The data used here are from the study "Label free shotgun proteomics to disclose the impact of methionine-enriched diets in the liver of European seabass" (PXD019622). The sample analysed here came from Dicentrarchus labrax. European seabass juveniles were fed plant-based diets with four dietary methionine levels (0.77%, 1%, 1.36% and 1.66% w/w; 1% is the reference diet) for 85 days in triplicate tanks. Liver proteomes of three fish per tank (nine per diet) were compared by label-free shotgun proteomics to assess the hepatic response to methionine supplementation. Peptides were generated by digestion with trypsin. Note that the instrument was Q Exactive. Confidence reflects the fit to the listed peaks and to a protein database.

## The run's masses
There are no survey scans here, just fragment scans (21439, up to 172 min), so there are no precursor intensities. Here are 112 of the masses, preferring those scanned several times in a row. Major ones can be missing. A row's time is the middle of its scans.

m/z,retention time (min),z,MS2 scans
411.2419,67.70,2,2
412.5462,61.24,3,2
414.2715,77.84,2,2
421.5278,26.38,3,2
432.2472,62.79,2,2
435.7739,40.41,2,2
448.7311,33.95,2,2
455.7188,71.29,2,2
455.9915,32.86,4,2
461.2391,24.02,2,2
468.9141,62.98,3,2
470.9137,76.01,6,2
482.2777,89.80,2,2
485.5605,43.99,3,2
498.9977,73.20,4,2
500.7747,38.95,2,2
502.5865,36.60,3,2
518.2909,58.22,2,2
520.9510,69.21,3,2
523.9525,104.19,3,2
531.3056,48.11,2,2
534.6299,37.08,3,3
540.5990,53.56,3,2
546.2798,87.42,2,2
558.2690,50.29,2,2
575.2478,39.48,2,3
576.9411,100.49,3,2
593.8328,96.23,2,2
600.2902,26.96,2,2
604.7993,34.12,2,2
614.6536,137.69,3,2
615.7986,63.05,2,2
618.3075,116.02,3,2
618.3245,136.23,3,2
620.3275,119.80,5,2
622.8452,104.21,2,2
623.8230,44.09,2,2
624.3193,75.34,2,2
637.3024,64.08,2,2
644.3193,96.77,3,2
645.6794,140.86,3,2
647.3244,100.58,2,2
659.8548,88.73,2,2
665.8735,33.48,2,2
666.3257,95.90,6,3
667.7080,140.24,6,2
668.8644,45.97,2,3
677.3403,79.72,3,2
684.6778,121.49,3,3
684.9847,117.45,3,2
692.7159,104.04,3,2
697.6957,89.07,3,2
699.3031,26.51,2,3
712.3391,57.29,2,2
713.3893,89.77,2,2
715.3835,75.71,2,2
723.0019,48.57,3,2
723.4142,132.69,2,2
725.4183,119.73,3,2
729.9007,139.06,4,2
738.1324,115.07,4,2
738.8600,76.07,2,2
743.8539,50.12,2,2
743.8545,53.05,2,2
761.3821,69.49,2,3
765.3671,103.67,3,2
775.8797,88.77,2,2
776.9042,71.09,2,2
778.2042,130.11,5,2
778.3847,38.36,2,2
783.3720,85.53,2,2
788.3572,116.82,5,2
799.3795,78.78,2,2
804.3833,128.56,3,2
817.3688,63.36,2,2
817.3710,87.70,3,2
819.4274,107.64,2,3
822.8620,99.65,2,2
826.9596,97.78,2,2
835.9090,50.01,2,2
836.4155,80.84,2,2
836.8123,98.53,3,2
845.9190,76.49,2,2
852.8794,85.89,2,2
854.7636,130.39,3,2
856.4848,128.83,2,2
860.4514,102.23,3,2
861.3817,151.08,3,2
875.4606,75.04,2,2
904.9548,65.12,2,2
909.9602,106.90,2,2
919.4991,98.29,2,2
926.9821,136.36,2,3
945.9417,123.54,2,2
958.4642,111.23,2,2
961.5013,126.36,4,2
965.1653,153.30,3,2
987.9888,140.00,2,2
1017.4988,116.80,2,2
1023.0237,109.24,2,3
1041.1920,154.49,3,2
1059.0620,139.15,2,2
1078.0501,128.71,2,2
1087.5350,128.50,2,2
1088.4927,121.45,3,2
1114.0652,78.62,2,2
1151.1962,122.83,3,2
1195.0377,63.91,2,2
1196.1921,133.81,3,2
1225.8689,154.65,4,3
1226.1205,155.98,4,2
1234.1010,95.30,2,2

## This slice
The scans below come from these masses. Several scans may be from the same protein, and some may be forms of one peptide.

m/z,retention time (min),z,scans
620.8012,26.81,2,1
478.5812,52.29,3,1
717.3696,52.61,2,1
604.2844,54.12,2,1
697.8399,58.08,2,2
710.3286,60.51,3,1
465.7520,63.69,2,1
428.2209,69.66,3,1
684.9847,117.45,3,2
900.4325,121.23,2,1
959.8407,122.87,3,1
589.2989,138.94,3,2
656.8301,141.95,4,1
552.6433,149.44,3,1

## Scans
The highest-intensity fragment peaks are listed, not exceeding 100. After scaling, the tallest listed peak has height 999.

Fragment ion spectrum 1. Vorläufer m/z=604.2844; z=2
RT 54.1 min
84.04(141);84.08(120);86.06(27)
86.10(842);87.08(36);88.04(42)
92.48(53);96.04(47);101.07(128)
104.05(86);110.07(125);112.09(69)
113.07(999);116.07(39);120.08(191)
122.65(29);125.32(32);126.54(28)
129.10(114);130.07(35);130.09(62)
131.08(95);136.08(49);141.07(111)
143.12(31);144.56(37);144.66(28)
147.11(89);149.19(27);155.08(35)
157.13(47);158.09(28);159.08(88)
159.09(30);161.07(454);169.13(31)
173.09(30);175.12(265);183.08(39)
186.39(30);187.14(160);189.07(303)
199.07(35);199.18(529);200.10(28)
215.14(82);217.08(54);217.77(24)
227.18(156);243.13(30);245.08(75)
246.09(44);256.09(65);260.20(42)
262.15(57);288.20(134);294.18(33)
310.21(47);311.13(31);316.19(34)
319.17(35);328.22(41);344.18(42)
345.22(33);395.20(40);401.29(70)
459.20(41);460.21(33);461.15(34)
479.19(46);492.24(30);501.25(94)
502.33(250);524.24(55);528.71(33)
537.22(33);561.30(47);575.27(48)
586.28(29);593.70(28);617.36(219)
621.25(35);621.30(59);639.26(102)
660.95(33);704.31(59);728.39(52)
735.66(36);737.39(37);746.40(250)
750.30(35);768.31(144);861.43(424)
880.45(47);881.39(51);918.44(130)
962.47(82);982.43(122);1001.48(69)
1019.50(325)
Rank 1: GMGTDEDTLIR
Estimated probability: 0.99
Close rivals: -
Peak annotations:
175.12	y1
288.20	y2
401.29	y3
502.33	y4
617.36	y5
746.40	y6
861.43	y7
962.47	y8
1019.50	y9
189.07	b2
246.09	b3
158.09	y1-NH3
728.39	y6-H2O
1001.48	y9-H2O
501.25	y9-H2O++
161.07	a2
461.15	int(TDED)
84.04	Imm-E-H2O
86.10	Imm-L/I
88.04	Imm-D
104.05	Imm-M
112.09	Imm-R-NH3
Apparently also in the isolation window: LITLEDEM[Oxidation]TK (2+, m/z 604.81): y1 147.11, b2 227.18, b3 328.22, y3 395.20, y4 524.24, y5 639.26, y6 768.31, y7 881.39, y8 982.43

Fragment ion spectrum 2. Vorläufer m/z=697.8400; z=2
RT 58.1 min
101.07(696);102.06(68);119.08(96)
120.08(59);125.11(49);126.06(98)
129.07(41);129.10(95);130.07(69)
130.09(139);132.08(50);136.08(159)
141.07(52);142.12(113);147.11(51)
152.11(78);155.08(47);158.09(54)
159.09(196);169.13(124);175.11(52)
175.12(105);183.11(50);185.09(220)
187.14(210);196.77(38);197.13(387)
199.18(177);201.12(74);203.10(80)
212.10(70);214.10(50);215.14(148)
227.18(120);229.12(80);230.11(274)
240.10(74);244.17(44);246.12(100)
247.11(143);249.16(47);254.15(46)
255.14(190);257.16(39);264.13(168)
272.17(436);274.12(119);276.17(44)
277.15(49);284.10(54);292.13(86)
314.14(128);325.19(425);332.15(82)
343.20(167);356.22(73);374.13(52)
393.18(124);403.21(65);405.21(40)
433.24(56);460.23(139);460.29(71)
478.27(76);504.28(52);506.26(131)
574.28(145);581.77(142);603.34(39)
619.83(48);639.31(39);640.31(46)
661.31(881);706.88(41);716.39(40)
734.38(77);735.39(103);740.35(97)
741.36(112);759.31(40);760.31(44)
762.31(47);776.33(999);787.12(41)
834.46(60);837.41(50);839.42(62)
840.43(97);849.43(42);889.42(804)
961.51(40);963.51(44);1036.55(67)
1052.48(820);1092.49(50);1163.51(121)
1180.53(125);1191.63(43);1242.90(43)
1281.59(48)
Rank 1: LTQYIDSNGMPR
Estimated probability: 0.99
Close rivals: -
Peak annotations:
175.12	y1
272.17	y2
403.21	y3
460.23	y4
574.28	y5
661.31	y6
776.33	y7
889.42	y8
1052.48	y9
1180.53	y10
1281.59	y11
215.14	b2
343.20	b3
506.26	b4
158.09	y1-NH3
255.14	y2-NH3
759.31	y7-NH3
1163.51	y10-NH3
581.77	y10-H2O++
197.13	b2-H2O
325.19	b3-H2O
187.14	a2
478.27	a4
201.12	int(ID-CO)
212.10	int(TQ-H2O)
229.12	int(ID)
230.11	int(TQ)
249.16	int(YI-CO)
264.13	int(QY-CO)
277.15	int(YI)
292.13	int(QY)
374.13	int(DSNG)
393.18	int(TQY)
405.21	int(QYI)
101.07	Imm-Q
136.08	Imm-Y
Apparently also in the isolation window: TTEVQVMVASAQK (2+, m/z 696.36): y1 147.11, b2 203.10, b3 332.15, y4 433.24, y5 504.28, y6 603.34, y7 734.38, y9 961.51

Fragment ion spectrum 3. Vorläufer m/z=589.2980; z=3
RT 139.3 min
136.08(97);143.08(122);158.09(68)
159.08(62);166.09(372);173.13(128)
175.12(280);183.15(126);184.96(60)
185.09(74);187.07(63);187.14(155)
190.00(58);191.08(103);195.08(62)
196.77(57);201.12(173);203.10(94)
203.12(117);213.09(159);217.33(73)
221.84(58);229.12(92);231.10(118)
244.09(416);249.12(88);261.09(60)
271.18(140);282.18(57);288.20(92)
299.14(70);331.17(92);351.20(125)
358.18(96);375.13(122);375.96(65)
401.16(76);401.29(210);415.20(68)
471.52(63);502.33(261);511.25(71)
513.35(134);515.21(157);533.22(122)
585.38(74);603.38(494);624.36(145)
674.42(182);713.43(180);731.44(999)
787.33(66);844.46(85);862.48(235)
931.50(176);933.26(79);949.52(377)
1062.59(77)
Rank 1: unknown

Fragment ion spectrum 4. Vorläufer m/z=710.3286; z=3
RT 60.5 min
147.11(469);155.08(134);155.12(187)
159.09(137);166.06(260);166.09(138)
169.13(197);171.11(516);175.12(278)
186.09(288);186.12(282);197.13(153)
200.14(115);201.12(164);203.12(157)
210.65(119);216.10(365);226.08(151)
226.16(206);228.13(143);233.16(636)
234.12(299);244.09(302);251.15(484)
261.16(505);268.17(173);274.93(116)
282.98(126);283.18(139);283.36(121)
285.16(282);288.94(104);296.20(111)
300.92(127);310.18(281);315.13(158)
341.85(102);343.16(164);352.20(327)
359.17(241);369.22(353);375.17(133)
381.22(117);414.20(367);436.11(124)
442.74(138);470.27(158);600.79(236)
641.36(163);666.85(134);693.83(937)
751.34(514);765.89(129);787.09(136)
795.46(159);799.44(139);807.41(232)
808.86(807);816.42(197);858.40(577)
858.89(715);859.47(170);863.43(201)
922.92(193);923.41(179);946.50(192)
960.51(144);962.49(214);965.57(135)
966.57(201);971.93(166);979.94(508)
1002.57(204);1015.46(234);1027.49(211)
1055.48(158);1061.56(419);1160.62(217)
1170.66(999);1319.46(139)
Rank 1: VANEVDDWGREC[Carbamidomethyl]EVTPPR
Estimated probability: 0.99
Close rivals: -
Peak annotations:
175.12	y1
369.22	y3
470.27	y4
600.79	y10++
693.83	y11++
751.34	y12++
808.86	y13++
858.40	y14++
922.92	y15++
979.94	y16++
1015.46	y17++
171.11	b2
285.16	b3
414.20	b4
352.20	y3-NH3
315.13	int(ANE)
343.16	int(NEV)
159.09	Imm-W
858.89	y14++ 13C

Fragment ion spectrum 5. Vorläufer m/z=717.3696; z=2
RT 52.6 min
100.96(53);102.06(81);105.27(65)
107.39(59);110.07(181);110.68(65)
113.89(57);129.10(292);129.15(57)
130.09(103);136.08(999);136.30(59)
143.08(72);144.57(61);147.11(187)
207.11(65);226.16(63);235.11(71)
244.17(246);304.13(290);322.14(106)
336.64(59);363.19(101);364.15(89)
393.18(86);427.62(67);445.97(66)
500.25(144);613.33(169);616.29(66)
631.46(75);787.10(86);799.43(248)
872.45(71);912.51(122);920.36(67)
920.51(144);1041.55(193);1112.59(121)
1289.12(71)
Rank 1: GTYAELSVLHSEK
Estimated probability: 0.99
Close rivals: -
Peak annotations:
147.11	y1
363.19	y3
500.25	y4
613.33	y5
799.43	y7
912.51	y8
1041.55	y9
1112.59	y10
322.14	b3
393.18	b4
129.10	y1-H2O
130.09	y1-NH3
304.13	b3-H2O
207.11	int(YA-CO)
235.11	int(YA)
364.15	int(YAE)
102.06	Imm-E
110.07	Imm-H
136.08	Imm-Y

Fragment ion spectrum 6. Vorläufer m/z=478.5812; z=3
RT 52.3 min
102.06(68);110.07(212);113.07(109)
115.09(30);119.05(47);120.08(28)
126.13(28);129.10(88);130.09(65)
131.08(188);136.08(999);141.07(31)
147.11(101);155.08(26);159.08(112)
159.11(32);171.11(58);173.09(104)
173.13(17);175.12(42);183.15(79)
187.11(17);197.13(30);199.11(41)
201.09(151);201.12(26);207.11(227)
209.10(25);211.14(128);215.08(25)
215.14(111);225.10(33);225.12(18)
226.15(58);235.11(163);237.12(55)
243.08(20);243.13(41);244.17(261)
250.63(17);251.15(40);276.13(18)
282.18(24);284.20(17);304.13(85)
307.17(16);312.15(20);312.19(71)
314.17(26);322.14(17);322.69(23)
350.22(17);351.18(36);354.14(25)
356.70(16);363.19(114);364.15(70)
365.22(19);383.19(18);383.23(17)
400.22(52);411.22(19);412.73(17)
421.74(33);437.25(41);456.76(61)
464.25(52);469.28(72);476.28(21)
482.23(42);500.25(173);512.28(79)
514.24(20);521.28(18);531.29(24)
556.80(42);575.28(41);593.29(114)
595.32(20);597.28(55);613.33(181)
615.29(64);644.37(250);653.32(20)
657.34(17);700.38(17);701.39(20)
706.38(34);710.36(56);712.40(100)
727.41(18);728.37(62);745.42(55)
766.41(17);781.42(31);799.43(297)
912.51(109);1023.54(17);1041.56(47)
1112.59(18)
Same neutral mass as scan 5, at another charge and at about the same time. The peaks in common include scan 5's y1, y3, y4, y5, y7, y8, y9 and y10.
Rank 1: GTYAELSVLHSEK
Estimated probability: 0.99
Close rivals: -
Peak annotations:
147.11	y1
363.19	y3
500.25	y4
250.63	y4++
613.33	y5
307.17	y5++
712.40	y6
356.70	y6++
799.43	y7
400.22	y7++
912.51	y8
456.76	y8++
1041.56	y9
521.28	y9++
1112.59	y10
556.80	y10++
159.08	b2
322.14	b3
129.10	y1-H2O
130.09	y1-NH3
173.09	y3-H2O++
482.23	y4-H2O
595.32	y5-H2O
781.42	y7-H2O
1023.54	y9-H2O
512.28	y9-H2O++
141.07	b2-H2O
304.13	b3-H2O
131.08	a2
159.11	int(SV-CO)
173.13	int(LS-CO)
187.11	int(SV)
201.09	int(AE)
201.12	int(LS)
207.11	int(YA-CO)
215.14	int(EL-CO)
225.10	int(HS)
225.12	int(EL-H2O)
235.11	int(YA)
243.13	int(EL)
251.15	int(LH)
314.17	int(AEL)
350.22	int(VLH)
354.14	int(HSE)
364.15	int(YAE)
437.25	int(SVLH)
102.06	Imm-E
110.07	Imm-H
136.08	Imm-Y

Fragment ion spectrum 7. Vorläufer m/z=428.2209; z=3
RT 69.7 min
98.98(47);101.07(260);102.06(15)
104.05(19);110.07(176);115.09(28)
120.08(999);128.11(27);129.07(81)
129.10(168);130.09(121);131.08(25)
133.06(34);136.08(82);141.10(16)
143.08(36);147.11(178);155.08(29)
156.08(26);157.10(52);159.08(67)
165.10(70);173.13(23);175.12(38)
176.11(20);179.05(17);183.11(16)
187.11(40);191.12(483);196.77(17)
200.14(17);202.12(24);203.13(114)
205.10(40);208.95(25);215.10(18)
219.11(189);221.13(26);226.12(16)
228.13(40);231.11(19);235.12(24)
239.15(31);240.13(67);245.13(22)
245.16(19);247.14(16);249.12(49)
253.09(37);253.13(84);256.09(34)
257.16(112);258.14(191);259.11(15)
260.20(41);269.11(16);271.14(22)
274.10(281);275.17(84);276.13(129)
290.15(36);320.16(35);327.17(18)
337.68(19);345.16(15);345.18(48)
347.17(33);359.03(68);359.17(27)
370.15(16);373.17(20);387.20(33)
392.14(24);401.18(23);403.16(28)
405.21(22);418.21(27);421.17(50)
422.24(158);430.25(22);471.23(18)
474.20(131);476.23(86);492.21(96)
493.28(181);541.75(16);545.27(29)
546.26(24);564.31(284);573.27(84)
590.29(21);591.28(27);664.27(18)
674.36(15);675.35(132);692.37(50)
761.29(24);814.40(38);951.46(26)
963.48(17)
Rank 1: AFTGDVQAAFQK
Estimated probability: 0.99
Close rivals: -
Peak annotations:
147.11	y1
275.17	y2
422.24	y3
493.28	y4
247.14	y4++
564.31	y5
692.37	y6
963.48	y9
219.11	b2
320.16	b3
492.21	b5
591.28	b6
129.10	y1-H2O
130.09	y1-NH3
257.16	y2-H2O
258.14	y2-NH3
405.21	y3-NH3
675.35	y6-NH3
359.17	b4-H2O
474.20	b5-H2O
573.27	b6-H2O
191.12	a2
115.09	int(AA-CO)
131.08	int(TG-CO)
143.08	int(AA)
159.08	int(TG)
187.11	int(DV-CO)
200.14	int(VQ-CO)
215.10	int(DV)
221.13	int(FT-CO)
228.13	int(VQ)
231.11	int(FT-H2O)
249.12	int(FT)
256.09	int(TGD-H2O)
271.14	int(QAA)
274.10	int(TGD)
276.13	int(FQ)
290.15	int(AAF)
347.17	int(AFQ)
373.17	int(TGDV)
418.21	int(QAAF)
421.17	int(FTGD)
101.07	Imm-Q
120.08	Imm-F

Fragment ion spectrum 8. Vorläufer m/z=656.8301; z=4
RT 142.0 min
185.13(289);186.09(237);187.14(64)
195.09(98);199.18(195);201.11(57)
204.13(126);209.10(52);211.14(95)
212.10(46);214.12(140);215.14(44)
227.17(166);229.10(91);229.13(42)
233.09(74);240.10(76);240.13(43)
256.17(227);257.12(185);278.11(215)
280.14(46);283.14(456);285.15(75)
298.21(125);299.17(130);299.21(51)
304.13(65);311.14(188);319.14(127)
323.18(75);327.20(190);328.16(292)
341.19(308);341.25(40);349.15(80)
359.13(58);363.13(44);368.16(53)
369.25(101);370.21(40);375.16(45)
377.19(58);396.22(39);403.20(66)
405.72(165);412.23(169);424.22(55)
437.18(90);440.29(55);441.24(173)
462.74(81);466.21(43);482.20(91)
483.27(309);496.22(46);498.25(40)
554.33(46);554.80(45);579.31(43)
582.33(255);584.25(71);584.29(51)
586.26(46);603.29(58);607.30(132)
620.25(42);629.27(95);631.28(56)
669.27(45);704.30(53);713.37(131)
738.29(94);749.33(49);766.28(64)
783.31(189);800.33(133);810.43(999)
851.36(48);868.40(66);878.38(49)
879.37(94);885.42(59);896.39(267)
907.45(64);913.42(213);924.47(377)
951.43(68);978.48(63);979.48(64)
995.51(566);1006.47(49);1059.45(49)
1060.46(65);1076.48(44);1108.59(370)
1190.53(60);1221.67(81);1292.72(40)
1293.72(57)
Rank 1: YFGNFGNLYNAAAIIANPMVAAHGK
Estimated probability: 0.99
Close rivals: -
Peak annotations:
204.13	y2
341.19	y3
412.23	y4
483.27	y5
582.33	y6
713.37	y7
810.43	y8
405.72	y8++
924.47	y9
462.74	y9++
995.51	y10
498.25	y10++
1108.59	y11
554.80	y11++
1221.67	y12
1292.72	y13
311.14	b2
368.16	b3
482.20	b4
629.27	b5
800.33	b7
913.42	b8
1076.48	b9
1190.53	b10
323.18	y3-H2O
907.45	y9-NH3
978.48	y10-NH3
669.27	b6-NH3
783.31	b7-NH3
896.39	b8-NH3
1059.45	b9-NH3
283.14	a2
885.42	a8
185.13	int(AI)
186.09	int(NA)
195.09	int(HG)
199.18	int(II-CO)
201.11	int(PM-CO)
209.10	int(AH)
212.10	int(NP)
214.12	int(AAA)
227.17	int(II)
229.10	int(PM)
256.17	int(AAI)
257.12	int(NAA)
278.11	int(YN)
280.14	int(AAH)
285.15	int(GNL)
298.21	int(AII)
299.17	int(IAN)
319.14	int(FGN)
327.20	int(AAAI)
328.16	int(NAAA)
349.15	int(YNA)
369.25	int(AAII)
396.22	int(IANP)
466.21	int(FGNF)
607.30	int(PMVAAH)
979.48	y10-NH3 13C
1293.72	y13 13C

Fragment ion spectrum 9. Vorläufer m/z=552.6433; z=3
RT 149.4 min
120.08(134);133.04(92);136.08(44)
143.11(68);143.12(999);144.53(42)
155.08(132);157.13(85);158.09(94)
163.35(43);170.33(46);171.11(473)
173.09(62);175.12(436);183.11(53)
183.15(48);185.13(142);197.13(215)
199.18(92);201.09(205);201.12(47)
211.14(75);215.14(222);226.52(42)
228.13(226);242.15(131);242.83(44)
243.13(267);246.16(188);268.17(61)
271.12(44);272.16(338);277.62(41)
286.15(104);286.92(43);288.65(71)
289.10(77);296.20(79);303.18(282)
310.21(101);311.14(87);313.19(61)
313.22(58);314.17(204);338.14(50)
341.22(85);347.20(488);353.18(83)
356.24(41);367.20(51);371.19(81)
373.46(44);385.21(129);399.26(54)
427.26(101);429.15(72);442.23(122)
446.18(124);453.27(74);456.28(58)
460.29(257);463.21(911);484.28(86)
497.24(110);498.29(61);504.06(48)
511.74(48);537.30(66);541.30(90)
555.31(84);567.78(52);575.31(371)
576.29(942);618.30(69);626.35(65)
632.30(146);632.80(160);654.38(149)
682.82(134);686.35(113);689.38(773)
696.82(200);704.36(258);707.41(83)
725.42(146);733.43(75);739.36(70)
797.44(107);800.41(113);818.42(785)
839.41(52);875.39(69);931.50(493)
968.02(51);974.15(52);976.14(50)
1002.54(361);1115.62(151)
Rank 1: AVGLAELALELLC[Carbamidomethyl]QR
Estimated probability: 0.99
Close rivals: -
Peak annotations:
175.12	y1
303.18	y2
463.21	y3
576.29	y4
288.65	y4++
689.38	y5
818.42	y6
931.50	y7
1002.54	y8
1115.62	y9
171.11	b2
228.13	b3
341.22	b4
541.30	b6
654.38	b7
725.42	b8
158.09	y1-NH3
286.15	y2-NH3
446.18	y3-NH3
800.41	y6-H2O
707.41	b8-H2O
143.12	a2
313.22	a4
157.13	int(LA-CO)
173.09	int(AE-CO)
185.13	int(LA)
201.09	int(AE)
215.14	int(EL-CO)
242.15	int(GLA)
243.13	int(EL)
289.10	int(C[Carbamidomethyl]Q)
314.17	int(LAE)
371.19	int(GLAE)
385.21	int(AELA)
427.26	int(LAEL)
133.04	Imm-C(cam)

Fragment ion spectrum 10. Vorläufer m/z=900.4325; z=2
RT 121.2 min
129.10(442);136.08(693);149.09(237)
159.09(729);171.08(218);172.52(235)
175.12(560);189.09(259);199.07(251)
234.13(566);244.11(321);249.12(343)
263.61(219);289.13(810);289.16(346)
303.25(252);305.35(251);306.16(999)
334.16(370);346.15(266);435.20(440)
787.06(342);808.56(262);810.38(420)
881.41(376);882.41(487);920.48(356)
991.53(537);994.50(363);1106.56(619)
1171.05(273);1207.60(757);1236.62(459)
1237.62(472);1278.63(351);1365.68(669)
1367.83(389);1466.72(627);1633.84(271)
Rank 1: WFTSATDADMTLTLAR
Estimated probability: 0.99
Close rivals: -
Peak annotations:
175.12	y1
920.48	y8
991.53	y9
1106.56	y10
1207.60	y11
1278.63	y12
1365.68	y13
1466.72	y14
334.16	b2
435.20	b3
306.16	a2
171.08	int(TS-H2O)
189.09	int(TS)
249.12	int(FT)
159.09	Imm-W

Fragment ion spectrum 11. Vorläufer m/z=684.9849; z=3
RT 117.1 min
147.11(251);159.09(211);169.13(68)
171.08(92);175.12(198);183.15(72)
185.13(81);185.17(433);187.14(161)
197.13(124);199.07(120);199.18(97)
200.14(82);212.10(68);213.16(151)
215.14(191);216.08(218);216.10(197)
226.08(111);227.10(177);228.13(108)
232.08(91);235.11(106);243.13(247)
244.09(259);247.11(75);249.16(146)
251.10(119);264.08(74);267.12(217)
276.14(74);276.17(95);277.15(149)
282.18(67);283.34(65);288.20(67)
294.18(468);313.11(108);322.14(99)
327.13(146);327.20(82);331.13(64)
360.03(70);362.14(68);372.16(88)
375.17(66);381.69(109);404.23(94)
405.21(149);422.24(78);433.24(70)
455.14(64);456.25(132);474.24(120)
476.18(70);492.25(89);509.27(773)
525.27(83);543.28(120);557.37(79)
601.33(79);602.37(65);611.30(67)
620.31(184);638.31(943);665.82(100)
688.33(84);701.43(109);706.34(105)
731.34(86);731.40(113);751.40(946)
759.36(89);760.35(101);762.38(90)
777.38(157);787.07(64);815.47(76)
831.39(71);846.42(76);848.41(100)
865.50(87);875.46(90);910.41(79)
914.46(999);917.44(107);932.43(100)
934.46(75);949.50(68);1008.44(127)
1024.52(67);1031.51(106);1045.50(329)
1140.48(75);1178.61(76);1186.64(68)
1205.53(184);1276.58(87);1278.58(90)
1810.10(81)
Rank 1: not identified

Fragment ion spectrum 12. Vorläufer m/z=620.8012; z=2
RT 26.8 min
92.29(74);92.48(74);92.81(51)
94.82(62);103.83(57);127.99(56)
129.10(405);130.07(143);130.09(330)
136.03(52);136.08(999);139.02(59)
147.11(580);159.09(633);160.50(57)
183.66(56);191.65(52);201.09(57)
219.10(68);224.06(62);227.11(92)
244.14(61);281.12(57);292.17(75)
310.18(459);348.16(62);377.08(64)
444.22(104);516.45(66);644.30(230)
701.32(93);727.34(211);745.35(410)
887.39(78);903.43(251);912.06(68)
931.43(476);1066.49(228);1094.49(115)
Rank 1: unidentified

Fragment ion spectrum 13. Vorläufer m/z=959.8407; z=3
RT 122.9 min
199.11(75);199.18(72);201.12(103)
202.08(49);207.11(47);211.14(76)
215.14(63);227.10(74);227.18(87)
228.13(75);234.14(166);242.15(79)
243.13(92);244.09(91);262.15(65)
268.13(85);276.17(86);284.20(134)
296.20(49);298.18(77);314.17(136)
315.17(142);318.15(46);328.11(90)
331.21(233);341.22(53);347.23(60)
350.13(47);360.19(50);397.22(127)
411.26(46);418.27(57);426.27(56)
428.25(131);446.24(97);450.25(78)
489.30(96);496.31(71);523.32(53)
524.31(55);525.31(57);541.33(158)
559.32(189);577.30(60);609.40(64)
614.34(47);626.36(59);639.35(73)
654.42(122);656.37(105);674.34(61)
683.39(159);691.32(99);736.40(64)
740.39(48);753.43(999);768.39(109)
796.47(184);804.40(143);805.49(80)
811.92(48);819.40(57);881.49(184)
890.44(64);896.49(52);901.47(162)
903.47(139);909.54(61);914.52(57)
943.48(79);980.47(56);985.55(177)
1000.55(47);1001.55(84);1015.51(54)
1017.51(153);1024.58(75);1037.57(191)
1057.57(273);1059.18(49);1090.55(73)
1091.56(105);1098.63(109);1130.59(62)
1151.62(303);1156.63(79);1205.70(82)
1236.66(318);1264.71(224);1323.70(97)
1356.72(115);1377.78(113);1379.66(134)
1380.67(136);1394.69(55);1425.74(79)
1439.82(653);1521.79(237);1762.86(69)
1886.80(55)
Rank 1: LAEFKPLWIEEPTSPDDILGHAAISK
Estimated probability: 0.99
Close rivals: -
Peak annotations:
234.14	y2
347.23	y3
418.27	y4
489.30	y5
626.36	y6
683.39	y7
796.47	y8
909.54	y9
1024.58	y10
1236.66	y12
1323.70	y13
1521.79	y15
890.44	y17++
314.17	b3
985.55	b8
1098.63	b9
614.34	b10++
1356.72	b11
201.12	y4-NH3++
1762.86	y17-NH3
284.20	int(ILG)
328.11	int(PDD)
397.22	int(PLW)
639.35	int(PLWIE)
768.39	int(PLWIEE)

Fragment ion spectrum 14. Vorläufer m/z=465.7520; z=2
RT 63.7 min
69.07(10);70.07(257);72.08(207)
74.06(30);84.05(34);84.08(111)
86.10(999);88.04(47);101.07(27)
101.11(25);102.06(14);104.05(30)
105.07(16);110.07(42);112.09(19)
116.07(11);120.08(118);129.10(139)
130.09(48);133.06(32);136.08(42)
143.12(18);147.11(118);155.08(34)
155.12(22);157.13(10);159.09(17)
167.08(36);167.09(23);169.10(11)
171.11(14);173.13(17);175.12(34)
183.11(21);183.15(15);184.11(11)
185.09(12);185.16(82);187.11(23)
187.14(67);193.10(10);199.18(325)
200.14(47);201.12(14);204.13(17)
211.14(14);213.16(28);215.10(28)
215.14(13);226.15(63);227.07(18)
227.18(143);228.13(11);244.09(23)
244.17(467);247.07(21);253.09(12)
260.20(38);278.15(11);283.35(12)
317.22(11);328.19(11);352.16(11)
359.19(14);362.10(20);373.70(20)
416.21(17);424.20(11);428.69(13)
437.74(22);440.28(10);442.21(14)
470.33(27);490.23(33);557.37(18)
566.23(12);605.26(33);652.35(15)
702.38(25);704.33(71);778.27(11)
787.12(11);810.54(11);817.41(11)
Rank 1: LLVDMDPK
Estimated probability: 0.99
Close rivals: -
Peak annotations:
147.11	y1
244.17	y2
359.19	y3
490.23	y4
605.26	y5
704.33	y6
817.41	y7
227.18	b2
129.10	y1-H2O
130.09	y1-NH3
226.15	y2-H2O
199.18	a2
185.16	int(LV-CO)
187.11	int(VD-CO)
213.16	int(LV)
215.10	int(VD)
247.07	int(DM)
328.19	int(LVD)
362.10	int(DMD)
70.07	Imm-P
72.08	Imm-V
84.08	Imm-K-NH3
86.10	Imm-L/I
88.04	Imm-D
101.11	Imm-K
104.05	Imm-M

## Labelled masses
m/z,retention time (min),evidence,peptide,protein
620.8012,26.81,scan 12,no label,-
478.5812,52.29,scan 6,GTYAELSVLHSEK,"Hemoglobin, beta embryonic 1.3 (A0A1L6V015) (or a close relative)"
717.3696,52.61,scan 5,GTYAELSVLHSEK,"Hemoglobin, beta embryonic 1.3 (A0A1L6V015) (or a close relative)"
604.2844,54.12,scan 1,GMGTDEDTLIR,anxa13
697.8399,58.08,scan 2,LTQYIDSNGMPR,camk2d1
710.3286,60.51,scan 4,VANEVDDWGREC[Carbamidomethyl]EVTPPR,Acyl-CoA dehydrogenase family member 11 (A0A8C4HCT3)
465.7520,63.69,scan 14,LLVDMDPK,ENOSF1
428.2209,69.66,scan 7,AFTGDVQAAFQK,"Hemoglobin, beta embryonic 1.3 (A0A1L6V015) (or a close relative)"
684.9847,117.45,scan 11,no label,-
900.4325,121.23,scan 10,WFTSATDADMTLTLAR,Acyl-CoA dehydrogenase family member 11 (A0A8C4HCT3)
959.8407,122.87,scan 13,LAEFKPLWIEEPTSPDDILGHAAISK,ENOSF1
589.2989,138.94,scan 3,no label,-
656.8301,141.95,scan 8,YFGNFGNLYNAAAIIANPMVAAHGK,"Hemoglobin, beta embryonic 1.3 (A0A1L6V015) (or a close relative)"
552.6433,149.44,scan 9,AVGLAELALELLC[Carbamidomethyl]QR,ACAD11

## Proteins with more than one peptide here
- Scans 4 and 10: 2 peptides of Acyl-CoA dehydrogenase family member 11 (A0A8C4HCT3). These scans cover residues 99-116 and 256-271 of its 625 residues.
- Scans 5, 6, 7 and 8: 3 peptides of Hemoglobin, beta embryonic 1.3 (LOC127357134, A0A1L6V015). These scans cover residues 42-66, 84-96 and 122-133 of its 147 residues.
- Scans 13 and 14: 2 peptides of Mitochondrial enolase superfamily member 1 (ENOSF1, E6ZJ39). These scans cover residues 134-141 and 264-289 of its 437 residues.